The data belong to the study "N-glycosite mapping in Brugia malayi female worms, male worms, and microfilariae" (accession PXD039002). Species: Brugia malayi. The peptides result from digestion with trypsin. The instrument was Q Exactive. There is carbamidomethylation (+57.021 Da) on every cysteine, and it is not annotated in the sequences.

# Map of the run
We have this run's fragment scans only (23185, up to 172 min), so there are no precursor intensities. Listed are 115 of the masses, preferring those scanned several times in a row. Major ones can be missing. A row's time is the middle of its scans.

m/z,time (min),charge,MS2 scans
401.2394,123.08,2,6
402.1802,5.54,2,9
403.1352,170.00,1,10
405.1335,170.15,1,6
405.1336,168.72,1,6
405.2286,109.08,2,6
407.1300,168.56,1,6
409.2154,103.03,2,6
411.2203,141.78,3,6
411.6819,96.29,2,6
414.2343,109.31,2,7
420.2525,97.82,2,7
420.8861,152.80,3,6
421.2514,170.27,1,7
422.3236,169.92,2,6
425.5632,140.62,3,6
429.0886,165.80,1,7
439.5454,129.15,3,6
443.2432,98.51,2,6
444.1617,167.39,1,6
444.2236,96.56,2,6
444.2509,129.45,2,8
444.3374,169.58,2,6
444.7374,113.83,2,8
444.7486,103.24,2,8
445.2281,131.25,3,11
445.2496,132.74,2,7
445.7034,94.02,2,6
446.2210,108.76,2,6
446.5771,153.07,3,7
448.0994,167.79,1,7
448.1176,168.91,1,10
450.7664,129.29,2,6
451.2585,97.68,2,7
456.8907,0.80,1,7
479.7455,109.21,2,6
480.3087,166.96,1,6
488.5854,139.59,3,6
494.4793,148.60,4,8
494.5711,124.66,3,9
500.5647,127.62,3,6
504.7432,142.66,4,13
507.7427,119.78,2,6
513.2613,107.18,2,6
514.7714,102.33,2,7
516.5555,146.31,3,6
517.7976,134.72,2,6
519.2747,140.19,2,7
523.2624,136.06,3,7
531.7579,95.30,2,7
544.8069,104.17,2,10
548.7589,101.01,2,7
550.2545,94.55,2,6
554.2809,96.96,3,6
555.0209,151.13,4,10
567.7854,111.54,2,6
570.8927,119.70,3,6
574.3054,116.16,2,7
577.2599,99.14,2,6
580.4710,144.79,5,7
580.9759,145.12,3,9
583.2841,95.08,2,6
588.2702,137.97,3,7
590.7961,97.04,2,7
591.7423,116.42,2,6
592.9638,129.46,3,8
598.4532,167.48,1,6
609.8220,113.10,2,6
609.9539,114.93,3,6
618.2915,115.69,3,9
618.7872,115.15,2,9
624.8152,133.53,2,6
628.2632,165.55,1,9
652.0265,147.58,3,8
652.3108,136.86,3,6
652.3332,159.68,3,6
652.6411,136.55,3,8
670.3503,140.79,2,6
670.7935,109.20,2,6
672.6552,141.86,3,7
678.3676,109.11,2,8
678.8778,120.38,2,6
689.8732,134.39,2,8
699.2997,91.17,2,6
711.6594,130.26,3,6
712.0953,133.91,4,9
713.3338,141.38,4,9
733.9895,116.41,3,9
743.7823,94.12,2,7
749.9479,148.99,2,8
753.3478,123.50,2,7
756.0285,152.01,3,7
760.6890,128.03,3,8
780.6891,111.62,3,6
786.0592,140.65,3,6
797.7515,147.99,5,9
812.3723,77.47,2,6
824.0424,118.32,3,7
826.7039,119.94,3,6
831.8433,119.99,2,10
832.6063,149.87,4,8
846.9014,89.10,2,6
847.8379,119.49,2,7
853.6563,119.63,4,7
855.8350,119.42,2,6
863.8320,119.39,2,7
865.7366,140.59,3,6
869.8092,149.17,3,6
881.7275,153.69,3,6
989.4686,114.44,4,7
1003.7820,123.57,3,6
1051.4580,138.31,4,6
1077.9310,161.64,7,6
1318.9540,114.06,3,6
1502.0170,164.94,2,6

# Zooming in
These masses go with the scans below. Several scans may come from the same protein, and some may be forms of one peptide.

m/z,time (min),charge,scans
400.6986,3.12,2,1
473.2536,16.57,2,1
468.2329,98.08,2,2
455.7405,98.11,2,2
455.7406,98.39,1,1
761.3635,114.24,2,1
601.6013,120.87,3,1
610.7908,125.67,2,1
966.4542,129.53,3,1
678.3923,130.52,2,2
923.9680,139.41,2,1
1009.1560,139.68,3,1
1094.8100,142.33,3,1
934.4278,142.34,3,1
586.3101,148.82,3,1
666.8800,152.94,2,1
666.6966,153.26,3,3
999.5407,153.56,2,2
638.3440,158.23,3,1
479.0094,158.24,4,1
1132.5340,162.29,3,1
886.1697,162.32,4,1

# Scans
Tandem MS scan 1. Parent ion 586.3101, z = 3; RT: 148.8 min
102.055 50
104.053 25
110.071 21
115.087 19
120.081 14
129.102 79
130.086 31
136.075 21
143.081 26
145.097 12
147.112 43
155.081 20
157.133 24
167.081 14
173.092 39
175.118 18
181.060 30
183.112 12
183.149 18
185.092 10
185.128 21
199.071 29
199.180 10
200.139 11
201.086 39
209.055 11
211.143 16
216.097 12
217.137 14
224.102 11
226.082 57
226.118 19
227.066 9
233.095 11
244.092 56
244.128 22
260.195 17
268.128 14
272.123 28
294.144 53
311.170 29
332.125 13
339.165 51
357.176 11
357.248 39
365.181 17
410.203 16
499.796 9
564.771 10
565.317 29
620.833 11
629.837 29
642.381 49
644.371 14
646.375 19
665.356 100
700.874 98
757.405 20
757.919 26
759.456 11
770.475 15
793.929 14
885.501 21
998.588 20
Match: ENLAAEMLDKPSTPLK
Confidence: very strong
Also possible: none
Protein: non-specific serine/threonine protein kinase (bma-unc-22, A0A0K0JSP5)
Fragment ions:
| m/z | ion |
|---|---|
| 665.356 | y12^2+ |
| 700.874 | y13^2+ |
| 129.102 | y1-H2O |
| 226.082 | b2-H2O |
| 244.092 | b2 |
| 339.165 | b3-H2O |
| 102.055 | a1 |
| 642.381 | y6 |
| 147.112 | y1 |
| 357.248 | y3 |
| 173.092 | internal AE-CO |
| 201.086 | internal AE |
| 130.086 | y1-NH3 |
| 629.837 | y11^2+ |
| 565.317 | y10^2+ |
| 272.123 | internal AAE |
| 143.081 | internal AA |
| 104.053 | imm(M) |
| 157.133 | internal LA-CO |
| 244.128 | internal DK |
| 185.128 | internal LA |
| 885.501 | y8 |
| 998.588 | y9 |
| 115.087 | internal AA-CO |
| 183.149 | internal PL-CO |
| 260.195 | y2 |
| 410.203 | b4-H2O |
| 211.143 | internal PL |
| 770.475 | y7 |
| 167.081 | internal PS-H2O |
| 332.125 | internal AEM |
| 216.097 | a2 |
| 357.176 | b3 |
| 620.833 | y11-H2O^2+ |
| 185.092 | internal PS |
| 499.796 | y9^2+ |
| 227.066 | b2-NH3 |

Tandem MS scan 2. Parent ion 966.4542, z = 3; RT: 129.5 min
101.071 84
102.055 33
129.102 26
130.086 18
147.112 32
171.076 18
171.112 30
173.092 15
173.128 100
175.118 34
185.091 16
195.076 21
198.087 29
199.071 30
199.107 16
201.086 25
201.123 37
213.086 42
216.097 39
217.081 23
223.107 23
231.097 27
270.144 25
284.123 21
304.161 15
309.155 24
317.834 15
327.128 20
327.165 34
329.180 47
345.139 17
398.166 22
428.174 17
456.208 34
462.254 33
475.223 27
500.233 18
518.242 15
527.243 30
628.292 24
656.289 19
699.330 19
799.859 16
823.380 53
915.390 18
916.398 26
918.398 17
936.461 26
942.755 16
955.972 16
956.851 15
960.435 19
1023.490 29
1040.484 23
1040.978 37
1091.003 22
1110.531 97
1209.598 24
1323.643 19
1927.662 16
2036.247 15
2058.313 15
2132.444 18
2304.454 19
Match: SIQSETATPTQEAETNVSSITEMSEVK
Confidence: strong
Also possible: none
Protein: non-specific serine/threonine protein kinase (bma-unc-22, A0A0K0JSP5)
Fragment ions:
| m/z | ion |
|---|---|
| 173.128 | a2 |
| 1110.531 | y10 |
| 101.071 | imm(Q) |
| 823.380 | y7 |
| 329.180 | b3 |
| 1040.978 | y19^2+ M+1 |
| 201.123 | b2 |
| 327.165 | internal PTQ |
| 456.208 | internal PTQE |
| 102.055 | imm(E) |
| 462.254 | y4 |
| 147.112 | y1 |
| 527.243 | b5-H2O |
| 1023.490 | y9 |
| 475.223 | internal ITEM |
| 129.102 | y1-H2O |
| 936.461 | y8 |
| 270.144 | internal ATP |
| 309.155 | internal PTQ-H2O |
| 1209.598 | y11 |
| 628.292 | b6-H2O |
| 1040.484 | y19^2+ |
| 1091.003 | y20^2+ |
| 327.128 | internal QSE-H2O |
| 699.330 | b7-H2O |
| 1323.643 | y12 |
| 656.289 | internal PTQEAE |
| 130.086 | y1-NH3 |
| 345.139 | internal QSE |

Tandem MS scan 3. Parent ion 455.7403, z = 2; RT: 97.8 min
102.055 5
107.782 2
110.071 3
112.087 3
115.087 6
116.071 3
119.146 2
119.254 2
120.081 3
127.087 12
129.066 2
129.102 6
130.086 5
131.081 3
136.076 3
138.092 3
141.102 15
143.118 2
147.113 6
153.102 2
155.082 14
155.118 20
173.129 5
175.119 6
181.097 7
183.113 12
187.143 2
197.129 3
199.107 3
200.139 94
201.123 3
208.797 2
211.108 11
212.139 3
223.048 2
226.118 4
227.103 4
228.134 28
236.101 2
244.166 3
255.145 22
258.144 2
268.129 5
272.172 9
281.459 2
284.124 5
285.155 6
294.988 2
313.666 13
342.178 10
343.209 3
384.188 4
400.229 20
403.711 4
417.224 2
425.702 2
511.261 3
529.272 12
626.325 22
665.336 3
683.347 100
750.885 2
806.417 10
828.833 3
Match: NIGPEGAPR
Confidence: very strong
Also possible: none
Protein: non-specific serine/threonine protein kinase (bma-unc-22, A0A0K0JSP5)
Fragment ions:
| m/z | ion |
|---|---|
| 683.347 | y7 |
| 200.139 | a2 |
| 228.134 | b2 |
| 255.145 | y2-NH3 |
| 626.325 | y6 |
| 400.229 | y4 |
| 155.082 | internal GP |
| 313.666 | y6^2+ |
| 529.272 | y5 |
| 127.087 | internal GP-CO |
| 211.108 | b2-NH3 |
| 342.178 | y7^2+ |
| 272.172 | y2 |
| 175.119 | y1 |
| 285.155 | b3 |
| 284.124 | internal GPE |
| 268.129 | b3-NH3 |
| 102.055 | imm(E) |
| 226.118 | internal GAP |
| 227.103 | internal PE |
| 112.087 | imm(R-NH3) |
| 199.107 | internal PE-CO |
| 343.209 | y3 |
| 665.336 | y7-H2O |
| 129.066 | internal GA |

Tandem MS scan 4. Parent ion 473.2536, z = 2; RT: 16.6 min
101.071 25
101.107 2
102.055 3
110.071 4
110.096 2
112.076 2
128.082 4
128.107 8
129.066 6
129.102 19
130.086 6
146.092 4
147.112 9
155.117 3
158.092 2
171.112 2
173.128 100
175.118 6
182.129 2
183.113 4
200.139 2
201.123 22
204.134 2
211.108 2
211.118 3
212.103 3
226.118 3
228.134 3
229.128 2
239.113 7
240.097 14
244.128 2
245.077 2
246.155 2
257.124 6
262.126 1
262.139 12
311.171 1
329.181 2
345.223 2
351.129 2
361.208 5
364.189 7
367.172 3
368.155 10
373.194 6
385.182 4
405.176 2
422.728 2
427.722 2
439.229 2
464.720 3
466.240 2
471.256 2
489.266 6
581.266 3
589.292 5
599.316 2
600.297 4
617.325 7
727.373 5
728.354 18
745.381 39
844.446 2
Match: TVQQQVDK
Confidence: very strong
Also possible: none
Protein: non-specific serine/threonine protein kinase (bma-unc-22, A0A0K0JSP5)
Fragment ions:
| m/z | ion |
|---|---|
| 173.128 | a2 |
| 745.381 | y6 |
| 101.071 | imm(Q) |
| 201.123 | b2 |
| 129.102 | y1-H2O |
| 728.354 | y6-NH3 |
| 262.139 | y2 |
| 147.112 | y1 |
| 364.189 | y6-H2O^2+ |
| 617.325 | y5 |
| 373.194 | y6^2+ |
| 130.086 | y1-NH3 |
| 257.124 | internal QQ |
| 489.266 | y4 |
| 361.208 | y3 |
| 727.373 | y6-H2O |
| 183.113 | b2-H2O |
| 385.182 | internal QQQ |
| 600.297 | y5-NH3 |
| 228.134 | internal VQ |
| 471.256 | y4-H2O |
| 422.728 | y7^2+ |
| 844.446 | y7 |
| 244.128 | y2-H2O |
| 329.181 | b3 |
| 200.139 | internal VQ-CO |
| 101.107 | imm(K) |
| 229.128 | internal QQ-CO |
| 599.316 | y5-H2O |
| 439.229 | b4-H2O |
| 311.171 | b3-H2O |

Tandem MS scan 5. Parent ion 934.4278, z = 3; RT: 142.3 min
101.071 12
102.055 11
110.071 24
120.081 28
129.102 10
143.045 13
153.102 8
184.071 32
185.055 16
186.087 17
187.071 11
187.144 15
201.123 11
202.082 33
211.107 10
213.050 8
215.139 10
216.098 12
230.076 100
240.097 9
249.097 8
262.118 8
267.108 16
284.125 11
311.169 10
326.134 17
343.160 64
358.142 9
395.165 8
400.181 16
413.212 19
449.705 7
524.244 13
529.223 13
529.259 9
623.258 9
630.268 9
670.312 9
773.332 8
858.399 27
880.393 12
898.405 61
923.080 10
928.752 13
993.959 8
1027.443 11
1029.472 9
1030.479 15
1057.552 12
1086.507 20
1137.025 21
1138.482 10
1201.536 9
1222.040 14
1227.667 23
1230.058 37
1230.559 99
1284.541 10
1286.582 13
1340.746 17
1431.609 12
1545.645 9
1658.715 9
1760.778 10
Match: NDLGETNANLTLNFEQEPMEQHEK
Confidence: very strong
Also possible: none
Protein: non-specific serine/threonine protein kinase (bma-unc-22, A0A0K0JSP5)
Fragment ions:
| m/z | ion |
|---|---|
| 230.076 | b2 |
| 1230.559 | y21^2+ M+1 |
| 343.160 | b3 |
| 898.405 | y7 |
| 1230.058 | y21^2+ |
| 202.082 | a2 |
| 120.081 | imm(F) |
| 110.071 | imm(H) |
| 1137.025 | y19^2+ |
| 1086.507 | y18^2+ |
| 413.212 | y3 |
| 326.134 | b3-NH3 |
| 186.087 | internal NA |
| 400.181 | b4 |
| 267.108 | internal HE |
| 187.144 | internal LT-CO |
| 529.223 | b5 |
| 524.244 | y4-NH3 |
| 928.752 | precursor-NH3^3+ |
| 1286.582 | y22^2+ |
| 1431.609 | y11 |
| 216.098 | internal TN |
| 101.071 | imm(Q) |
| 880.393 | y14^2+ |
| 102.055 | imm(E) |
| 187.071 | internal GE |
| 1027.443 | y8 |
| 215.139 | internal LT |
| 1138.482 | y9-NH3 |
| 1284.541 | y10 |
| 129.102 | y1-H2O |
| 630.268 | b6 |
| 358.142 | internal EPM |
| 1545.645 | y12 |
| 623.258 | internal PMEQH |
| 1029.472 | y17^2+ |
| 1658.715 | y13 |
| 1201.536 | y20^2+ |
| 670.312 | y5 |
| 262.118 | internal NF |
| 993.959 | y16^2+ |
| 773.332 | y12^2+ |
| 395.165 | internal EQH |
| 213.050 | b2-NH3 |
| 249.097 | internal HE-H2O |
| 449.705 | y7^2+ |

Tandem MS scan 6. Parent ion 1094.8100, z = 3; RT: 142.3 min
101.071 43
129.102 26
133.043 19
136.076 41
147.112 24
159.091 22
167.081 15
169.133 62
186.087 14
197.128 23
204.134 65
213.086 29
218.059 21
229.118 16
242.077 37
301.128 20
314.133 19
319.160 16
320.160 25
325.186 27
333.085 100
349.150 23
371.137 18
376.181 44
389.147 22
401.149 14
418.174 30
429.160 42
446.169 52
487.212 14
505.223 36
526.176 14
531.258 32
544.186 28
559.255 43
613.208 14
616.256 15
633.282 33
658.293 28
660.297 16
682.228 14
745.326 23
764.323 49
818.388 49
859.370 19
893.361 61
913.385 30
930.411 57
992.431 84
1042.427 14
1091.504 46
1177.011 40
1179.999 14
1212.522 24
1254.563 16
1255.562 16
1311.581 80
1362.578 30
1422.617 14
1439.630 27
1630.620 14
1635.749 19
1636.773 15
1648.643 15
Match: GCDLIWNAPDTDDSSPVQGYVVEMQEGDGK
Confidence: very strong
Also possible: none
Protein: non-specific serine/threonine protein kinase (bma-unc-22, A0A0K0JSP5)
Fragment ions:
| m/z | ion |
|---|---|
| 333.085 | b3 |
| 992.431 | y9 |
| 1311.581 | y12 |
| 204.134 | y2 |
| 169.133 | internal PV-CO |
| 893.361 | y8 |
| 930.411 | b8 |
| 446.169 | b4 |
| 818.388 | y15^2+ |
| 764.323 | y7 |
| 1091.504 | y10 |
| 376.181 | y4 |
| 559.255 | b5 |
| 101.071 | imm(Q) |
| 429.160 | internal PDTD |
| 136.076 | imm(Y) |
| 1177.011 | y22^2+ |
| 505.223 | y5 |
| 633.282 | y6 |
| 531.258 | a5 |
| 913.385 | b8-NH3 |
| 418.174 | a4 |
| 1362.578 | y25^2+ |
| 213.086 | internal PD |
| 544.186 | internal PDTDD |
| 325.186 | internal PVQ |
| 1439.630 | y13 |
| 129.102 | y1-H2O |
| 320.160 | internal GYV |
| 1212.522 | y23^2+ |
| 147.112 | y1 |
| 745.326 | b6 |
| 197.128 | internal PV |
| 349.150 | internal QGY |
| 159.091 | imm(W) |
| 389.147 | internal CDL |
| 218.059 | b2 |
| 301.128 | internal WN |
| 1635.749 | y15 |
| 133.043 | imm(C(cam)) |
| 859.370 | b7 |
| 314.133 | internal PDT |
| 1255.562 | y11 M+1 |
| 319.160 | y3 |
| 229.118 | internal DL |
| 1254.563 | y11 |
| 616.256 | y6-NH3 |
| 186.087 | internal NA |
| 1630.620 | b15-NH3 |
| 487.212 | y5-H2O |
| 1422.617 | y13-NH3 |

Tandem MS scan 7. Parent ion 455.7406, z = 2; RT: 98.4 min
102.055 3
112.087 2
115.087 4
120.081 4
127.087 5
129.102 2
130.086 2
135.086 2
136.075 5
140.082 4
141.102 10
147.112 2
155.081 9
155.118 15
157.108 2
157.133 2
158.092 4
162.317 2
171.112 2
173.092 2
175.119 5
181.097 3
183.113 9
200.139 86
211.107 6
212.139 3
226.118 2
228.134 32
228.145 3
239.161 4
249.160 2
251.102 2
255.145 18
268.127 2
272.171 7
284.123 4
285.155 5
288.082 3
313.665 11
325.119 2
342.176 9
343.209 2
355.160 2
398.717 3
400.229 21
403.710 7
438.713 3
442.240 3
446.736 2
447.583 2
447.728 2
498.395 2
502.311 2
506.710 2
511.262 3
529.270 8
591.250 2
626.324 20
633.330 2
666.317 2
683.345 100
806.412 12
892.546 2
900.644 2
Same precursor as scan 3. Recurring here: scan 3's y2, y3, y4, y5, y6, y6^2+, y7 and y7^2+.
Match: NIGPEGAPR
Confidence: very strong
Also possible: none
Protein: non-specific serine/threonine protein kinase (bma-unc-22, A0A0K0JSP5)
Fragment ions:
| m/z | ion |
|---|---|
| 683.345 | y7 |
| 200.139 | a2 |
| 228.134 | b2 |
| 400.229 | y4 |
| 626.324 | y6 |
| 255.145 | y2-NH3 |
| 313.665 | y6^2+ |
| 342.176 | y7^2+ |
| 155.081 | internal GP |
| 529.270 | y5 |
| 272.171 | y2 |
| 211.107 | b2-NH3 |
| 127.087 | internal GP-CO |
| 175.119 | y1 |
| 285.155 | b3 |
| 158.092 | y1-NH3 |
| 284.123 | internal GPE |
| 398.717 | y8^2+ |
| 102.055 | imm(E) |
| 511.262 | y5-H2O |
| 446.736 | precursor-H2O^2+ |
| 226.118 | internal GAP |
| 112.087 | imm(R-NH3) |
| 355.160 | internal PEGA |
| 171.112 | internal IG |
| 343.209 | y3 |
| 268.127 | b3-NH3 |
| 666.317 | y7-NH3 |
| 157.108 | y1-H2O |

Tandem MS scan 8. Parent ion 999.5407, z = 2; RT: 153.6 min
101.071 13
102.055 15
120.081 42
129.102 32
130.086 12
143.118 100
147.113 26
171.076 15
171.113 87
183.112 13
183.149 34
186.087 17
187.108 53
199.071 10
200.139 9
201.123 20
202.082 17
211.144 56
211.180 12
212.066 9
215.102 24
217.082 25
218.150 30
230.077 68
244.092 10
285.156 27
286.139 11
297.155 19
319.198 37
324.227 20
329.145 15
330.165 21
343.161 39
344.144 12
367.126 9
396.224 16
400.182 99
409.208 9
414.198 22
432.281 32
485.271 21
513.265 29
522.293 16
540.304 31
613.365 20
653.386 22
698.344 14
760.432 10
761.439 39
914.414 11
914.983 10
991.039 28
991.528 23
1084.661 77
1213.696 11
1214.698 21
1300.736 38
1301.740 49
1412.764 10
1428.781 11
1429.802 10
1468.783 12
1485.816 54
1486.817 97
Match: AVNDIGQSEPLISEIITAK
Confidence: very strong
Also possible: none
Protein: non-specific serine/threonine protein kinase (bma-unc-22, A0A0K0JSP5)
Fragment ions:
| m/z | ion |
|---|---|
| 143.118 | a2 |
| 400.182 | b4 |
| 1486.817 | y14 M+1 |
| 171.113 | b2 |
| 1084.661 | y10 |
| 230.077 | internal ND |
| 211.144 | internal PL |
| 1485.816 | y14 |
| 1301.740 | y12 M+1 |
| 343.161 | internal NDI |
| 761.439 | y7 |
| 1300.736 | y12 |
| 319.198 | y3 |
| 183.149 | internal PL-CO |
| 129.102 | y1-H2O |
| 432.281 | y4 |
| 540.304 | internal PLISE |
| 218.150 | y2 |
| 513.265 | b5 |
| 285.156 | b3 |
| 147.113 | y1 |
| 217.082 | internal SE |
| 414.198 | internal DIGQ |
| 653.386 | internal PLISEI |
| 485.271 | a5 |
| 330.165 | internal ISE |
| 324.227 | internal PLI |
| 201.123 | y2-NH3 |
| 186.087 | internal GQ |
| 202.082 | internal ND-CO |
| 102.055 | imm(E) |
| 329.145 | internal VND |
| 698.344 | b7 |
| 101.071 | imm(Q) |
| 1468.783 | y14-NH3 |
| 130.086 | y1-NH3 |
| 1213.696 | y11 |
| 286.139 | internal DIG |
| 1428.781 | y13 |
| 914.414 | b9 |
| 199.071 | internal SE-H2O |
| 200.139 | y2-H2O |

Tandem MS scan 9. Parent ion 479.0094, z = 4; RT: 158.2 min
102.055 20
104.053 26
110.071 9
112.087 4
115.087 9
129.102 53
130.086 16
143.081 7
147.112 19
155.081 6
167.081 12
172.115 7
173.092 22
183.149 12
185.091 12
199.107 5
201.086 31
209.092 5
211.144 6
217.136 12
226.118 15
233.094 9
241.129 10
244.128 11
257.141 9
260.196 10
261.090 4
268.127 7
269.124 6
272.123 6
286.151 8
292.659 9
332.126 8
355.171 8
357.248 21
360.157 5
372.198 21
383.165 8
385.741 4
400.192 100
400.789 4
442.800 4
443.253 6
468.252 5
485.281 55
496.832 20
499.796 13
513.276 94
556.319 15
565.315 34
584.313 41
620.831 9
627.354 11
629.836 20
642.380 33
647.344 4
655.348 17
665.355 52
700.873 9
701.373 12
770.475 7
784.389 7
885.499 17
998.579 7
Against scan 1, the neutral mass is about 156.10 Da heavier. Shared peaks include that scan's y7, y8, y9, y9^2+, y10^2+, y11^2+, y12^2+ and y13^2+. Moved by the same mass: scan 1's b2 to 400.192 (b3 here), b3 to 513.276 (b4 here).
Match: RENLAAEMLDKPSTPLK
Confidence: very strong
Also possible: none
Protein: non-specific serine/threonine protein kinase (bma-unc-22, A0A0K0JSP5)
Fragment ions:
| m/z | ion |
|---|---|
| 400.192 | b3 |
| 513.276 | b4 |
| 485.281 | a4 |
| 129.102 | y1-H2O |
| 665.355 | y12^2+ |
| 584.313 | b5 |
| 565.315 | y10^2+ |
| 642.380 | y6 |
| 201.086 | internal AE |
| 104.053 | imm(M) |
| 173.092 | internal AE-CO |
| 372.198 | a3 |
| 357.248 | y3 |
| 629.836 | y11^2+ |
| 102.055 | imm(E) |
| 147.112 | y1 |
| 885.499 | y8 |
| 655.348 | b6 |
| 130.086 | y1-NH3 |
| 556.319 | a5 |
| 499.796 | y9^2+ |
| 183.149 | internal PL-CO |
| 701.373 | y13^2+ M+1 |
| 185.091 | internal PS |
| 167.081 | internal PS-H2O |
| 627.354 | a6 |
| 244.128 | internal DK |
| 260.196 | y2 |
| 233.094 | internal EM-CO |
| 700.873 | y13^2+ |
| 292.659 | b5^2+ |
| 115.087 | internal AA-CO |
| 620.831 | y11-H2O^2+ |
| 257.141 | b4^2+ |
| 286.151 | b2 |
| 332.126 | internal AEM |
| 383.165 | b3-NH3 |
| 143.081 | internal AA |
| 784.389 | b7 |
| 770.475 | y7 |
| 998.579 | y9 |
| 211.144 | internal PL |
| 269.124 | b2-NH3 |
| 443.253 | y8^2+ |
| 272.123 | internal AAE |
| 360.157 | internal MLD |
| 199.107 | internal TP |
| 261.090 | internal EM |
| 112.087 | imm(R-NH3) |
| 385.741 | y7^2+ |

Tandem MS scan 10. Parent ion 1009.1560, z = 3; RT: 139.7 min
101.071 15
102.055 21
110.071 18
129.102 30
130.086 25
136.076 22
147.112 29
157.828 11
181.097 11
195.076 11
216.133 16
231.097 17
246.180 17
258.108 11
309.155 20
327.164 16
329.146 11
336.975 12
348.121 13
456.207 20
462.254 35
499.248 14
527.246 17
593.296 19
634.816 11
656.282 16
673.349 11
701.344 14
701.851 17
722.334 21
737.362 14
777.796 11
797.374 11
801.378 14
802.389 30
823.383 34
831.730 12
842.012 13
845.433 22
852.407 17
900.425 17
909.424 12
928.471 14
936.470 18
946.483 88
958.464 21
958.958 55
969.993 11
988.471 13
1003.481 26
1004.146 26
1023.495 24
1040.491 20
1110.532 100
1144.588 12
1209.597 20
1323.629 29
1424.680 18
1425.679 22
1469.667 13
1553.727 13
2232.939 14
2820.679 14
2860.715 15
Compared with scan 2, the neutral mass is about 128.11 Da heavier. The peaks in common include that scan's y4, y7, y8, y9, y10, y11, y12 and y19^2+.
Match: KSIQSETATPTQEAETNVSSITEMSEVK
Confidence: very strong
Also possible: none
Protein: non-specific serine/threonine protein kinase (bma-unc-22, A0A0K0JSP5)
Fragment ions:
| m/z | ion |
|---|---|
| 1110.532 | y10 |
| 946.483 | b9 |
| 462.254 | y4 |
| 823.383 | y7 |
| 129.102 | y1-H2O |
| 1323.629 | y12 |
| 147.112 | y1 |
| 1003.481 | precursor-NH3^3+ |
| 130.086 | y1-NH3 |
| 1023.495 | y9 |
| 845.433 | b8 |
| 1425.679 | y13 M+1 |
| 958.464 | b18^2+ |
| 722.334 | y6 |
| 102.055 | imm(E) |
| 1040.491 | y19^2+ |
| 456.207 | internal PTQE |
| 309.155 | internal PTQ-H2O |
| 1209.597 | y11 |
| 593.296 | y5 |
| 936.470 | y8 |
| 1424.680 | y13 |
| 527.246 | internal PTQEA |
| 900.425 | b17-NH3^2+ |
| 231.097 | internal ET |
| 701.851 | b13^2+ M+1 |
| 246.180 | y2 |
| 216.133 | b2 |
| 656.282 | internal PTQEAE |
| 327.164 | internal PTQ |
| 101.071 | imm(Q) |
| 928.471 | b9-H2O |
| 801.378 | b15^2+ |
| 701.344 | b13^2+ |
| 1553.727 | y14 |
| 348.121 | internal EMS |
| 1144.588 | b11 |
| 673.349 | b6 |
| 329.146 | internal QEA |
| 258.108 | internal QE |

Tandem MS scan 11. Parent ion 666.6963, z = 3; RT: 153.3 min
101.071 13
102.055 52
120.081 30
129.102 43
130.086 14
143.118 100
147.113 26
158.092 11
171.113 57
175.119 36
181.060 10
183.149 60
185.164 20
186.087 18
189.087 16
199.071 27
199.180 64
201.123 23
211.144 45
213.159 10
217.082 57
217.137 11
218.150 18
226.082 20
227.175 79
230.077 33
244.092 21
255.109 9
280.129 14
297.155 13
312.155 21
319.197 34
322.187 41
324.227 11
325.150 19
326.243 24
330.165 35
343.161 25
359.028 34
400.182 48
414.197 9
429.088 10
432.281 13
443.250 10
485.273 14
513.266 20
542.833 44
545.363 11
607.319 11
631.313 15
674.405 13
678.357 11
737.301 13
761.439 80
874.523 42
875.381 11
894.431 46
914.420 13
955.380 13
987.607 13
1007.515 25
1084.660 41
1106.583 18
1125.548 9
The same neutral mass as scan 8, at another charge and at about the same time. Shared peaks include scan 8's b5, b9, y1, y2, y3, y4, y7 and y10.
Match: AVNDIGQSEPLISEIITAK
Confidence: very strong
Also possible: none
Protein: non-specific serine/threonine protein kinase (bma-unc-22, A0A0K0JSP5)
Fragment ions:
| m/z | ion |
|---|---|
| 143.118 | a2 |
| 761.439 | y7 |
| 171.113 | b2 |
| 102.055 | imm(E) |
| 400.182 | b4 |
| 542.833 | y10^2+ |
| 129.102 | y1-H2O |
| 874.523 | y8 |
| 1084.660 | y10 |
| 330.165 | internal ISE |
| 319.197 | y3 |
| 147.113 | y1 |
| 343.161 | internal NDI |
| 201.123 | y2-NH3 |
| 312.155 | internal ISE-H2O |
| 513.266 | b5 |
| 218.150 | y2 |
| 130.086 | y1-NH3 |
| 485.273 | a5 |
| 674.405 | y6 |
| 914.420 | b9 |
| 432.281 | y4 |
| 987.607 | y9 |
| 101.071 | imm(Q) |
| 545.363 | y5 |
| 324.227 | internal PLI |
| 443.250 | internal LISE |
| 414.197 | internal DIGQ |
Looks chimeric with: LLVISEAGLDFR [z=2] - y1 175.119, b2 227.175, y2 322.187, b3 326.243, y5 607.319, y6 678.357, y8 894.431, y9 1007.515, y10 1106.583

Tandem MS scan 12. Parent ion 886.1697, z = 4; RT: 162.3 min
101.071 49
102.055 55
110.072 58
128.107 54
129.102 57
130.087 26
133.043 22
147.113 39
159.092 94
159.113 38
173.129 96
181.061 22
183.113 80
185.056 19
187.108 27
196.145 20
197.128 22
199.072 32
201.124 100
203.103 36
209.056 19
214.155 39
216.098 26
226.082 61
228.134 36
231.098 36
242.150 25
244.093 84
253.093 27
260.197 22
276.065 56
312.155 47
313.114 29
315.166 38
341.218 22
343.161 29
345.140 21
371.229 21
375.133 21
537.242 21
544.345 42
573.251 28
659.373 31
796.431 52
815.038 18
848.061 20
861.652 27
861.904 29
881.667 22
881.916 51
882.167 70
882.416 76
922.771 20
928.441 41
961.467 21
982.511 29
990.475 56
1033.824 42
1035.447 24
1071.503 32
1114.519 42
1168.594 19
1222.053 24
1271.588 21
Match: VTENESVQLVCDLNDKDADVEWWHDGVQIK
Confidence: strong
Also possible: none
Protein: non-specific serine/threonine protein kinase (bma-unc-22, A0A0K0JSP5)
Fragment ions:
| m/z | ion |
|---|---|
| 201.124 | b2 |
| 173.129 | a2 |
| 159.092 | imm(W) |
| 244.093 | internal EN |
| 183.113 | b2-H2O |
| 882.416 | precursor-NH3^4+ M+2 |
| 882.167 | precursor-NH3^4+ M+1 |
| 226.082 | internal EN-H2O |
| 110.072 | imm(H) |
| 129.102 | y1-H2O |
| 276.065 | internal CD |
| 990.475 | y25^3+ |
| 102.055 | imm(E) |
| 796.431 | y7 |
| 881.916 | precursor-NH3^4+ |
| 101.071 | imm(Q) |
| 312.155 | b3-H2O |
| 1114.519 | y28^3+ |
| 544.345 | y5 |
| 928.441 | y23^3+ |
| 147.113 | y1 |
| 214.155 | internal QL-CO |
| 159.113 | internal SV-CO |
| 315.166 | internal SVQ |
| 228.134 | internal VQ |
| 231.098 | internal TE |
| 203.103 | internal TE-CO |
| 1071.503 | y27^3+ |
| 659.373 | y6 |
| 343.161 | internal DLN |
| 982.511 | y8 |
| 573.251 | b5 |
| 253.093 | internal HD |
| 187.108 | internal SV |
| 216.098 | internal EN-CO |
| 130.087 | y1-NH3 |
| 242.150 | internal QL |
| 1222.053 | y20^2+ |
| 881.667 | precursor-H2O^4+ |
| 260.197 | y2 |
| 341.218 | internal VQL |
| 133.043 | imm(C(cam)) |
| 345.140 | internal TEN |
| 961.467 | y24^3+ |
| 371.229 | y3-NH3 |
| 375.133 | internal VCD |
| 1271.588 | y21^2+ |
| 848.061 | y21^3+ |
| 1168.594 | y9 |
| 815.038 | y20^3+ |

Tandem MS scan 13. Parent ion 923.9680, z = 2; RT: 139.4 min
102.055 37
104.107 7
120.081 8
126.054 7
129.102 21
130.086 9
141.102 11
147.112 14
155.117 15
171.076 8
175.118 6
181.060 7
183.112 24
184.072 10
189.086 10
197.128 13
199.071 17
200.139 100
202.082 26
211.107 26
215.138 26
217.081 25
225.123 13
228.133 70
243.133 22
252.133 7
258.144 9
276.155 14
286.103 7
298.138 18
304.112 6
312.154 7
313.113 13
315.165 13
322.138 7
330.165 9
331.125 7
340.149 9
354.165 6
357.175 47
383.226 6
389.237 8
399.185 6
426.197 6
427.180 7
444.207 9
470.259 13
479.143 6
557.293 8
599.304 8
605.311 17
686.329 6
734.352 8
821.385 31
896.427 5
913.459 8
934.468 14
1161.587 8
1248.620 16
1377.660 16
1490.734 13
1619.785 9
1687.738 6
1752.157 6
Match: NLELESNLISESELEK
Confidence: very strong
Also possible: none
Protein: non-specific serine/threonine protein kinase (bma-unc-22, A0A0K0JSP5)
Fragment ions:
| m/z | ion |
|---|---|
| 200.139 | a2 |
| 228.133 | b2 |
| 357.175 | b3 |
| 102.055 | imm(E) |
| 821.385 | y7 |
| 202.082 | internal SN |
| 211.107 | b2-NH3 |
| 215.138 | internal LE-CO |
| 217.081 | internal ES |
| 243.133 | internal LE |
| 129.102 | y1-H2O |
| 199.071 | internal ES-H2O |
| 605.311 | y5 |
| 1248.620 | y11 |
| 1377.660 | y12 |
| 934.468 | y8 |
| 147.112 | y1 |
| 276.155 | y2 |
| 225.123 | internal LE-H2O |
| 315.165 | internal SNL |
| 313.113 | internal ESN-H2O |
| 470.259 | b4 |
| 184.072 | internal SN-H2O |
| 189.086 | internal ES-CO |
| 340.149 | b3-NH3 |
| 330.165 | internal LES |
| 258.144 | y2-H2O |
| 130.086 | y1-NH3 |
| 444.207 | internal LESN |
| 1619.785 | y14 |
| 389.237 | y3 |
| 913.459 | b8 |
| 1161.587 | y10 |
| 734.352 | y6 |
| 599.304 | b5 |
| 312.154 | internal LES-H2O |
| 286.103 | internal SES-H2O |
| 331.125 | internal ESN |
| 304.112 | internal SES |
| 686.329 | b6 |
| 896.427 | b8-NH3 |

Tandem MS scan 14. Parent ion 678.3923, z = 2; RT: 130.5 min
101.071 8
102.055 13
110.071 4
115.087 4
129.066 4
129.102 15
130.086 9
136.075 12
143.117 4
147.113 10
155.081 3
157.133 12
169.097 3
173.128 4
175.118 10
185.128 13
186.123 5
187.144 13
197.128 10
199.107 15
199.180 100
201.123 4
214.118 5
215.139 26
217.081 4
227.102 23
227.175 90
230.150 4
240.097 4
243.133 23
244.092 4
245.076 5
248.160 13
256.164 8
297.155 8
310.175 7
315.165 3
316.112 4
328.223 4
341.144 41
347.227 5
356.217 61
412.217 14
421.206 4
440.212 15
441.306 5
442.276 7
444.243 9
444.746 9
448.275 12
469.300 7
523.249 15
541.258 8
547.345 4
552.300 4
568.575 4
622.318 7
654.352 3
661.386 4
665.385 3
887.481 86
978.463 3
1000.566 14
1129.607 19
Match: ILEIPENVTVTK
Confidence: very strong
Also possible: none
Protein: non-specific serine/threonine protein kinase (bma-unc-22, A0A0K0JSP5)
Fragment ions:
| m/z | ion |
|---|---|
| 199.180 | a2 |
| 227.175 | b2 |
| 887.481 | y8 |
| 356.217 | b3 |
| 341.144 | internal PEN |
| 215.139 | internal LE-CO |
| 243.133 | internal LE |
| 227.102 | internal PE |
| 1129.607 | y10 |
| 199.107 | internal PE-CO |
| 129.102 | y1-H2O |
| 440.212 | internal PENV |
| 1000.566 | y9 |
| 102.055 | imm(E) |
| 248.160 | y2 |
| 448.275 | y4 |
| 147.113 | y1 |
| 130.086 | y1-NH3 |
| 444.746 | y8^2+ M+1 |
| 444.243 | y8^2+ |
| 297.155 | internal NVT-H2O |
| 541.258 | internal PENVT |
| 469.300 | b4 |
| 186.123 | internal NV-CO |
| 441.306 | a4 |
| 347.227 | y3 |
| 214.118 | internal NV |
| 328.223 | a3 |
| 173.128 | internal VT-CO |
| 661.386 | y6 |
| 547.345 | y5 |
| 244.092 | internal EN |
| 230.150 | y2-H2O |
| 201.123 | internal VT |
| 315.165 | internal NVT |

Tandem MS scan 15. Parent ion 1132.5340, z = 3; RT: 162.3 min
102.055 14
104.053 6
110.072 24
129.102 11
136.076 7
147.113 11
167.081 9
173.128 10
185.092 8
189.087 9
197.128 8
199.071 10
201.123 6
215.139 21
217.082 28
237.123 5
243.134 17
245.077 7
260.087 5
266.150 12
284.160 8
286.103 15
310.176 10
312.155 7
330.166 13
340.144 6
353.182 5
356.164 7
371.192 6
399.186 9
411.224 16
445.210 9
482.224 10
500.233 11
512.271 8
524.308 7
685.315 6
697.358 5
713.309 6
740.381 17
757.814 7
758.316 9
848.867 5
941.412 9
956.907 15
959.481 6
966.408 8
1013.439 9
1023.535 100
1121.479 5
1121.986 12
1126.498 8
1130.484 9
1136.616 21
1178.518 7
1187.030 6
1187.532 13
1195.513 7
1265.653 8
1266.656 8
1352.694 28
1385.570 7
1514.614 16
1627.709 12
Match: ELMAMHLDGGASGDEISESISELPSVSEITYK
Confidence: very strong
Also possible: none
Protein: non-specific serine/threonine protein kinase (bma-unc-22, A0A0K0JSP5)
Fragment ions:
| m/z | ion |
|---|---|
| 1023.535 | y9 |
| 217.082 | internal SE |
| 1352.694 | y12 |
| 110.072 | imm(H) |
| 215.139 | a2 |
| 1136.616 | y10 |
| 740.381 | y6 |
| 243.134 | b2 |
| 1514.614 | b15 |
| 411.224 | y3 |
| 956.907 | b19-H2O^2+ |
| 102.055 | a1 |
| 1187.532 | b23^2+ M+1 |
| 330.166 | internal EIS |
| 1627.709 | b16 |
| 1121.986 | b22-H2O^2+ M+1 |
| 266.150 | internal PSV-H2O |
| 500.233 | internal PSVSE |
| 129.102 | y1-H2O |
| 147.113 | y1 |
| 199.071 | internal SE-H2O |
| 173.128 | internal IS-CO |
| 310.176 | y2 |
| 1013.439 | b20-H2O^2+ |
| 941.412 | b8 |
| 167.081 | internal PS-H2O |
| 445.210 | b4 |
| 189.087 | internal SE-CO |
| 758.316 | b15^2+ M+1 |
| 1130.484 | b22^2+ |
| 1266.656 | y11 M+1 |
| 1126.498 | b11 |
| 185.092 | internal PS |
| 284.160 | internal PSV |
| 1265.653 | y11 |
| 512.271 | y9^2+ |
| 245.077 | internal DE |
| 524.308 | y4 |
| 1385.570 | b14 |
| 136.076 | imm(Y) |
| 312.155 | internal EIS-H2O |
| 1195.513 | b12-H2O |
| 757.814 | b15^2+ |
| 356.164 | b3-H2O |
| 371.192 | internal PSVS |
| 201.123 | internal IS |
| 340.144 | internal AMH |
| 713.309 | b6 |
| 1187.030 | b23^2+ |
| 685.315 | a6 |
| 104.053 | imm(M) |
| 1121.479 | b22-H2O^2+ |
| 260.087 | internal SGD |
| 848.867 | b17-H2O^2+ |

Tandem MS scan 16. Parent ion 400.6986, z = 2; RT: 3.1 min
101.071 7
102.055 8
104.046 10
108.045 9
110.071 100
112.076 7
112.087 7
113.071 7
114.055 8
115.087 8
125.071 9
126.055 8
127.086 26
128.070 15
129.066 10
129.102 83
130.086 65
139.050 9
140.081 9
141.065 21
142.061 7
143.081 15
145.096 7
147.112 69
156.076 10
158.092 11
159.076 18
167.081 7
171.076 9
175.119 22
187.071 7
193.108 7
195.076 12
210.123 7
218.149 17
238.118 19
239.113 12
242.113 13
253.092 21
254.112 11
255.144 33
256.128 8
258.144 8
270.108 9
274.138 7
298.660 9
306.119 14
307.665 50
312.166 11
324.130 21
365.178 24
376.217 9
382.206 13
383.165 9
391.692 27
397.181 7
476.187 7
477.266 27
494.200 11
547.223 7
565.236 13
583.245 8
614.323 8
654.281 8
Match: ADHTSAAK
Confidence: very strong
Also possible: none
Protein: non-specific serine/threonine protein kinase (bma-unc-22, A0A0K0JSP5)
Fragment ions:
| m/z | ion |
|---|---|
| 110.071 | imm(H) |
| 129.102 | y1-H2O |
| 147.112 | y1 |
| 130.086 | y1-NH3 |
| 307.665 | y6^2+ |
| 477.266 | y5 |
| 391.692 | precursor-H2O^2+ |
| 365.178 | y7^2+ |
| 253.092 | internal DH |
| 324.130 | b3 |
| 159.076 | a2 |
| 218.149 | y2 |
| 143.081 | internal AA |
| 306.119 | b3-H2O |
| 565.236 | b6-H2O |
| 239.113 | internal HT |
| 494.200 | b5-H2O |
| 298.660 | y6-H2O^2+ |
| 376.217 | y4 |
| 115.087 | internal AA-CO |
| 654.281 | b7 |
| 614.323 | y6 |
| 583.245 | b6 |
| 187.071 | b2 |
| 397.181 | internal HTSA |

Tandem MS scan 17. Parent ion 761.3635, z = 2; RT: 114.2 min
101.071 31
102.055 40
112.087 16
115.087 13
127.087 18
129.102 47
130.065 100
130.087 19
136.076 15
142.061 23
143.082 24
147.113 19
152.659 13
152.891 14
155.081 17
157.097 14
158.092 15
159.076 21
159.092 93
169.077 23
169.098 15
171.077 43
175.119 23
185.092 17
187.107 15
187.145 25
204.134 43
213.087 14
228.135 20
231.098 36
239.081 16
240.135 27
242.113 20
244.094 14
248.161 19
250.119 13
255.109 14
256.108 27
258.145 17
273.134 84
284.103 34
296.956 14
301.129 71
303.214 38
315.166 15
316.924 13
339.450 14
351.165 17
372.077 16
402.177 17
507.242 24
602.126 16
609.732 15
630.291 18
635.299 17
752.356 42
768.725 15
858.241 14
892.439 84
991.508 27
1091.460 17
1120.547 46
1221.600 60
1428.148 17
Match: NWTEVGTVQSSEGK
Confidence: very strong
Also possible: none
Protein: non-specific serine/threonine protein kinase (bma-unc-22, A0A0K0JSP5)
Fragment ions:
| m/z | ion |
|---|---|
| 159.092 | imm(W) |
| 892.439 | y9 |
| 273.134 | a2 |
| 301.129 | b2 |
| 1221.600 | y12 |
| 129.102 | y1-H2O |
| 1120.547 | y11 |
| 204.134 | y2 |
| 752.356 | precursor-H2O^2+ |
| 102.055 | imm(E) |
| 231.098 | internal TE |
| 284.103 | b2-NH3 |
| 101.071 | imm(Q) |
| 991.508 | y10 |
| 240.135 | internal VGT-H2O |
| 507.242 | y5 |
| 159.076 | internal GT |
| 228.135 | internal VQ |
| 130.087 | y1-NH3 |
| 147.113 | y1 |
| 630.291 | b5 |
| 635.299 | y6 |
| 258.145 | internal VGT |
| 402.177 | b3 |
| 187.107 | y2-NH3 |
| 315.166 | y3-H2O |
| 157.097 | internal VG |
| 213.087 | internal TE-H2O |

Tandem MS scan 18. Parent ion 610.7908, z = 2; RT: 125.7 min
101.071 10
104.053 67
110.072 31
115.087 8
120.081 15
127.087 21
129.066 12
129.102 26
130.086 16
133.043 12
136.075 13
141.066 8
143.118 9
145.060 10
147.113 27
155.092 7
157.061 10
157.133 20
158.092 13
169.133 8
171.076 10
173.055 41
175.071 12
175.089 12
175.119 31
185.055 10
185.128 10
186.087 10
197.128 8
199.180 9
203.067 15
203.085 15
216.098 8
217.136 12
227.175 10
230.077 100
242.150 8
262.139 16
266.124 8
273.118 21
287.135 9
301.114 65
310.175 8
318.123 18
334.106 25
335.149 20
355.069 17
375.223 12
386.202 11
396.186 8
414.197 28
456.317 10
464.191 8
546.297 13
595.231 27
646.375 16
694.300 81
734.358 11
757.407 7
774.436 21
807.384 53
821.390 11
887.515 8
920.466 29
Match: DGGALIVMECR
Confidence: very strong
Also possible: none
Protein: non-specific serine/threonine protein kinase (bma-unc-22, A0A0K0JSP5)
Fragment ions:
| m/z | ion |
|---|---|
| 230.077 | b3 |
| 694.300 | y5 |
| 104.053 | imm(M) |
| 301.114 | b4 |
| 807.384 | y6 |
| 173.055 | b2 |
| 175.119 | y1 |
| 920.466 | y7 |
| 414.197 | b5 |
| 595.231 | y4 |
| 273.118 | a4 |
| 157.133 | internal AL-CO |
| 335.149 | y2 |
| 318.123 | y2-NH3 |
| 158.092 | y1-NH3 |
| 133.043 | imm(C(cam)) |
| 129.066 | internal GA |
| 386.202 | a5 |
| 227.175 | internal LI |
| 145.060 | a2 |
| 185.128 | internal AL |
| 101.071 | internal GA-CO |
| 186.087 | internal GGA |
| 199.180 | internal LI-CO |
| 464.191 | y3 |
| 242.150 | internal GAL |
| 396.186 | b5-H2O |

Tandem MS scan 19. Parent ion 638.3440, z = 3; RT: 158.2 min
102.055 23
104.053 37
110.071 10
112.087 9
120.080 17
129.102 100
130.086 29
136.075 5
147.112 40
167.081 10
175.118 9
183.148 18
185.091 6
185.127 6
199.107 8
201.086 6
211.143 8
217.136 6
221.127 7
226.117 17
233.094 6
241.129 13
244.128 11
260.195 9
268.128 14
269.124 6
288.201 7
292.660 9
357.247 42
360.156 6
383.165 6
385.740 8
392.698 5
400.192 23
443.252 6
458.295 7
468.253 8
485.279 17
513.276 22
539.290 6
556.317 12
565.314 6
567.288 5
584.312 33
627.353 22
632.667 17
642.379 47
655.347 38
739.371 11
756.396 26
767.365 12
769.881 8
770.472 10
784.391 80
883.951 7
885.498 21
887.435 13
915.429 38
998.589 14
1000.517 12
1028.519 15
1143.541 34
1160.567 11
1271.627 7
The same neutral mass as scan 9, in a different charge state and at about the same time. The peaks in common include that scan's y3, y6, y7, y7^2+, y8, y8^2+, y9 and y10^2+.
Match: RENLAAEMLDKPSTPLK
Confidence: very strong
Also possible: none
Protein: non-specific serine/threonine protein kinase (bma-unc-22, A0A0K0JSP5)
Fragment ions:
| m/z | ion |
|---|---|
| 129.102 | y1-H2O |
| 784.391 | b7 |
| 642.379 | y6 |
| 357.247 | y3 |
| 147.112 | y1 |
| 915.429 | b8 |
| 655.347 | b6 |
| 104.053 | imm(M) |
| 1143.541 | b10 |
| 584.312 | b5 |
| 130.086 | y1-NH3 |
| 756.396 | a7 |
| 400.192 | b3 |
| 102.055 | imm(E) |
| 513.276 | b4 |
| 627.353 | a6 |
| 885.498 | y8 |
| 183.148 | internal PL-CO |
| 632.667 | precursor-NH3^3+ |
| 485.279 | a4 |
| 1028.519 | b9 |
| 998.589 | y9 |
| 887.435 | a8 |
| 556.317 | a5 |
| 1000.517 | a9 |
| 767.365 | b7-NH3 |
| 244.128 | internal DK |
| 770.472 | y7 |
| 167.081 | internal PS-H2O |
| 260.195 | y2 |
| 112.087 | imm(R-NH3) |
| 292.660 | b5^2+ |
| 211.143 | internal PL |
| 769.881 | b14-H2O^2+ |
| 199.107 | internal TP |
| 385.740 | y7^2+ |
| 458.295 | y4 |
| 883.951 | b16^2+ |
| 1271.627 | b11 |
| 565.314 | y10^2+ |
| 360.156 | internal MLD |
| 383.165 | b3-NH3 |
| 185.127 | internal LA |
| 443.252 | y8^2+ |
| 185.091 | internal PS |
| 269.124 | b2-NH3 |
| 201.086 | internal AE |
| 392.698 | b7^2+ |
| 567.288 | b5-NH3 |

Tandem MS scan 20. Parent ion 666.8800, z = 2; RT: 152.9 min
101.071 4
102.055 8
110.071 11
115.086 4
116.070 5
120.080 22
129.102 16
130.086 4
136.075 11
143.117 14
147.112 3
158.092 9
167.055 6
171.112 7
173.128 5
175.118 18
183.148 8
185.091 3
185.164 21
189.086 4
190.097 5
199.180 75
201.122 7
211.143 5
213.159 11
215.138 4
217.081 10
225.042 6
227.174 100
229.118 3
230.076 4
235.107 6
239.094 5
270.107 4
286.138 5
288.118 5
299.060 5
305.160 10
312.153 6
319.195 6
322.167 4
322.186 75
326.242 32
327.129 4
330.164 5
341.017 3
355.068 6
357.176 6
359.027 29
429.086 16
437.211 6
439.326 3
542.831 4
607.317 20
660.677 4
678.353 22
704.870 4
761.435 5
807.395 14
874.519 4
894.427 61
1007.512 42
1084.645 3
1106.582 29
Match: LLVISEAGLDFR
Confidence: very strong
Also possible: none
Protein: non-specific serine/threonine protein kinase (bma-unc-22, A0A0K0JSP5)
Fragment ions:
| m/z | ion |
|---|---|
| 227.174 | b2 |
| 199.180 | a2 |
| 322.186 | y2 |
| 894.427 | y8 |
| 1007.512 | y9 |
| 326.242 | b3 |
| 1106.582 | y10 |
| 120.080 | imm(F) |
| 678.353 | y6 |
| 185.164 | internal LV-CO |
| 607.317 | y5 |
| 175.118 | y1 |
| 807.395 | y7 |
| 143.117 | internal GL-CO |
| 213.159 | internal LV |
| 217.081 | internal SE |
| 305.160 | y2-NH3 |
| 158.092 | y1-NH3 |
| 102.055 | imm(E) |
| 201.122 | internal IS |
| 171.112 | internal GL |
| 312.153 | internal ISE-H2O |
| 437.211 | y3 |
| 357.176 | internal AGLD |
| 286.138 | internal GLD |
| 288.118 | internal SEA |
| 330.164 | internal ISE |
| 173.128 | internal IS-CO |
| 189.086 | internal SE-CO |
| 270.107 | internal SEA-H2O |
| 229.118 | internal LD |
| 439.326 | b4 |

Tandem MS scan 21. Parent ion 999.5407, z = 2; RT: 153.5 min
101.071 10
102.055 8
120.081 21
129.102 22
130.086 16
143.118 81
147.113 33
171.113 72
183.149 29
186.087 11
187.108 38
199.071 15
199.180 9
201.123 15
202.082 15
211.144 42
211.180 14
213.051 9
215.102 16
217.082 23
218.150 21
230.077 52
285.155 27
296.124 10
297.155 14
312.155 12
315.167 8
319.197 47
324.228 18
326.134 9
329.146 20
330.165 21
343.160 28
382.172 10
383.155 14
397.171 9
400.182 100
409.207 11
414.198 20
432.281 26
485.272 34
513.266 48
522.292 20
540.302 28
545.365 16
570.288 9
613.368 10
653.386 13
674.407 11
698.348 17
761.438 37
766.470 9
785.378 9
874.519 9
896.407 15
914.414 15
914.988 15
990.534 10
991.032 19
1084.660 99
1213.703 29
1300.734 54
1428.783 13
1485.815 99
Same precursor as scan 8 and at about the same time. Shared peaks include scan 8's y3, y4, y7, y10, y11, y12, y13 and y14.
Match: AVNDIGQSEPLISEIITAK
Confidence: very strong
Also possible: none
Protein: non-specific serine/threonine protein kinase (bma-unc-22, A0A0K0JSP5)
Fragment ions:
| m/z | ion |
|---|---|
| 400.182 | b4 |
| 1084.660 | y10 |
| 1485.815 | y14 |
| 143.118 | a2 |
| 171.113 | b2 |
| 1300.734 | y12 |
| 230.077 | internal ND |
| 513.266 | b5 |
| 319.197 | y3 |
| 211.144 | internal PL |
| 761.438 | y7 |
| 485.272 | a5 |
| 147.113 | y1 |
| 1213.703 | y11 |
| 183.149 | internal PL-CO |
| 343.160 | internal NDI |
| 540.302 | internal PLISE |
| 285.155 | b3 |
| 432.281 | y4 |
| 217.082 | internal SE |
| 129.102 | y1-H2O |
| 330.165 | internal ISE |
| 218.150 | y2 |
| 329.146 | internal VND |
| 414.198 | internal DIGQ |
| 991.032 | precursor-NH3^2+ |
| 324.228 | internal PLI |
| 698.348 | b7 |
| 130.086 | y1-NH3 |
| 545.365 | y5 |
| 201.123 | y2-NH3 |
| 896.407 | b9-H2O |
| 202.082 | internal ND-CO |
| 914.414 | b9 |
| 199.071 | internal SE-H2O |
| 383.155 | b4-NH3 |
| 1428.783 | y13 |
| 653.386 | internal PLISEI |
| 312.155 | internal ISE-H2O |
| 186.087 | internal GQ |
| 674.407 | y6 |
| 382.172 | b4-H2O |
| 990.534 | precursor-H2O^2+ |
| 101.071 | imm(Q) |
| 785.378 | b8 |
| 570.288 | b6 |
| 874.519 | y8 |
| 102.055 | imm(E) |

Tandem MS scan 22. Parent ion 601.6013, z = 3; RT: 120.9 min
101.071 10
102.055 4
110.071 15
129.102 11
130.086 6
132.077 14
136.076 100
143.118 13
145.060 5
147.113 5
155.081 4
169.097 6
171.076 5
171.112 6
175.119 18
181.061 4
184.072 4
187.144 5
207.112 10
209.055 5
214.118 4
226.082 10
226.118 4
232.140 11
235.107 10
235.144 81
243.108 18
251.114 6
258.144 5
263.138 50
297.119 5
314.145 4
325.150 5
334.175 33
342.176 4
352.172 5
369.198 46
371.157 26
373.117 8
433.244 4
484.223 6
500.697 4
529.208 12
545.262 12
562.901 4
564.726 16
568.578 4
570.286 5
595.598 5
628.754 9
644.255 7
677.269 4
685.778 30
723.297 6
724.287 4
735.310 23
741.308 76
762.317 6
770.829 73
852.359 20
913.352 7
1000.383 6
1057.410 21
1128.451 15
Match: VYAVNQAGSGDPCDHGR
Confidence: very strong
Also possible: none
Protein: non-specific serine/threonine protein kinase (bma-unc-22, A0A0K0JSP5)
Fragment ions:
| m/z | ion |
|---|---|
| 136.076 | imm(Y) |
| 235.144 | a2 |
| 741.308 | y6 |
| 770.829 | y15^2+ |
| 263.138 | b2 |
| 369.198 | y3 |
| 334.175 | b3 |
| 685.778 | y13^2+ |
| 371.157 | y6^2+ |
| 735.310 | y14^2+ |
| 1057.410 | y10 |
| 852.359 | y16^2+ |
| 175.119 | y1 |
| 243.108 | internal NQ |
| 564.726 | y11^2+ |
| 1128.451 | y11 |
| 110.071 | imm(H) |
| 143.118 | internal AV-CO |
| 529.208 | y10^2+ |
| 232.140 | y2 |
| 235.107 | internal YA |
| 101.071 | imm(Q) |
| 207.112 | internal YA-CO |
| 628.754 | y12^2+ |
| 373.117 | internal DPC |
| 644.255 | y5 |
| 913.352 | y8 |
| 1000.383 | y9 |
| 171.112 | internal AV |
| 484.223 | y4 |
| 723.297 | y6-H2O |
| 762.317 | y15-NH3^2+ |
| 352.172 | y3-NH3 |
| 145.060 | internal GS |
| 595.598 | precursor-H2O^3+ |
| 433.244 | b4 |
| 342.176 | internal VNQ |
| 500.697 | y9^2+ |
| 724.287 | y6-NH3 |
| 677.269 | y13-NH3^2+ |
| 314.145 | internal NQA |
| 568.578 | y16^3+ |
| 214.118 | internal VN |

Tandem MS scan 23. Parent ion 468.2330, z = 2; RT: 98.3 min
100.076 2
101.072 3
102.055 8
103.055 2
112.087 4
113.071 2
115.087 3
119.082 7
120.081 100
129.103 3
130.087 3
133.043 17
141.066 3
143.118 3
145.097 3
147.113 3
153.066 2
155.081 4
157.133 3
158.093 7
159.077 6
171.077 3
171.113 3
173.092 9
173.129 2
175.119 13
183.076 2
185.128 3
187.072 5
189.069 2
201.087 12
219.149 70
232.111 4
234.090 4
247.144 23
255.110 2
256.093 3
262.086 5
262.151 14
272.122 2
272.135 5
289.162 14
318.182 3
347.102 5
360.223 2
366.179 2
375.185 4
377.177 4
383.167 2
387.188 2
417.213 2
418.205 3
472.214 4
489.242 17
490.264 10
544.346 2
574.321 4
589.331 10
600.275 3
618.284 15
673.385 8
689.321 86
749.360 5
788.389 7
Match: FVAEAENR
Confidence: very strong
Also possible: none
Protein: non-specific serine/threonine protein kinase (bma-unc-22, A0A0K0JSP5)
Fragment ions:
| m/z | ion |
|---|---|
| 120.081 | imm(F) |
| 689.321 | y6 |
| 219.149 | a2 |
| 247.144 | b2 |
| 489.242 | y4 |
| 618.284 | y5 |
| 289.162 | y2 |
| 175.119 | y1 |
| 201.087 | internal AE |
| 173.092 | internal AE-CO |
| 102.055 | imm(E) |
| 158.093 | y1-NH3 |
| 788.389 | y7 |
| 272.135 | y2-NH3 |
| 112.087 | imm(R-NH3) |
| 472.214 | y4-NH3 |
| 600.275 | y5-H2O |
| 418.205 | y3 |
| 318.182 | b3 |
| 143.118 | internal VA-CO |
| 171.113 | internal VA |
| 272.122 | internal AEA |
| 183.076 | internal AE-H2O |

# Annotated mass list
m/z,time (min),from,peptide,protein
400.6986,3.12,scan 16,ADHTSAAK,bma-unc-22
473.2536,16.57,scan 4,TVQQQVDK,bma-unc-22
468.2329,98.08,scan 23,FVAEAENR,bma-unc-22
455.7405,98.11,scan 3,NIGPEGAPR,bma-unc-22
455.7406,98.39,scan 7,NIGPEGAPR,bma-unc-22
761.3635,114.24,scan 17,NWTEVGTVQSSEGK,bma-unc-22
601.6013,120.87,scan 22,VYAVNQAGSGDPCDHGR,bma-unc-22
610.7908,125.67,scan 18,DGGALIVMECR,bma-unc-22
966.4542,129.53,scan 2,SIQSETATPTQEAETNVSSITEMSEVK,bma-unc-22
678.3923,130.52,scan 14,ILEIPENVTVTK,bma-unc-22
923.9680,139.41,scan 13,NLELESNLISESELEK,bma-unc-22
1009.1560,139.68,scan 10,KSIQSETATPTQEAETNVSSITEMSEVK,bma-unc-22
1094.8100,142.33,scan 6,GCDLIWNAPDTDDSSPVQGYVVEMQEGDGK,bma-unc-22
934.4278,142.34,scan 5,NDLGETNANLTLNFEQEPMEQHEK,bma-unc-22
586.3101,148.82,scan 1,ENLAAEMLDKPSTPLK,bma-unc-22
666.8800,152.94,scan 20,LLVISEAGLDFR,bma-unc-22
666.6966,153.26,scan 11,AVNDIGQSEPLISEIITAK,bma-unc-22
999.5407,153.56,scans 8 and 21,AVNDIGQSEPLISEIITAK,bma-unc-22
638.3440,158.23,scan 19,RENLAAEMLDKPSTPLK,bma-unc-22
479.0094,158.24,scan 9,RENLAAEMLDKPSTPLK,bma-unc-22
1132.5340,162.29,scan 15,ELMAMHLDGGASGDEISESISELPSVSEITYK,bma-unc-22
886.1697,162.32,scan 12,VTENESVQLVCDLNDKDADVEWWHDGVQIK,bma-unc-22

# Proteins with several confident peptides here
- Scans 1, 2, 3, 4, 5, 6, 7, 8, 9, 10, 11, 12, 13, 14, 15, 16, 17, 18, 19, 20, 21, 22 and 23: 19 peptides of non-specific serine/threonine protein kinase (bma-unc-22, A0A0K0JSP5). These scans cover residues 124-134, 193-216, 265-292, 356-363, 418-433, 497-528, 557-594, 670-681, 734-741, 922-951, 957-964, 1209-1238, 1267-1285, 1336-1349 and 1369-1385 of its 6796 residues.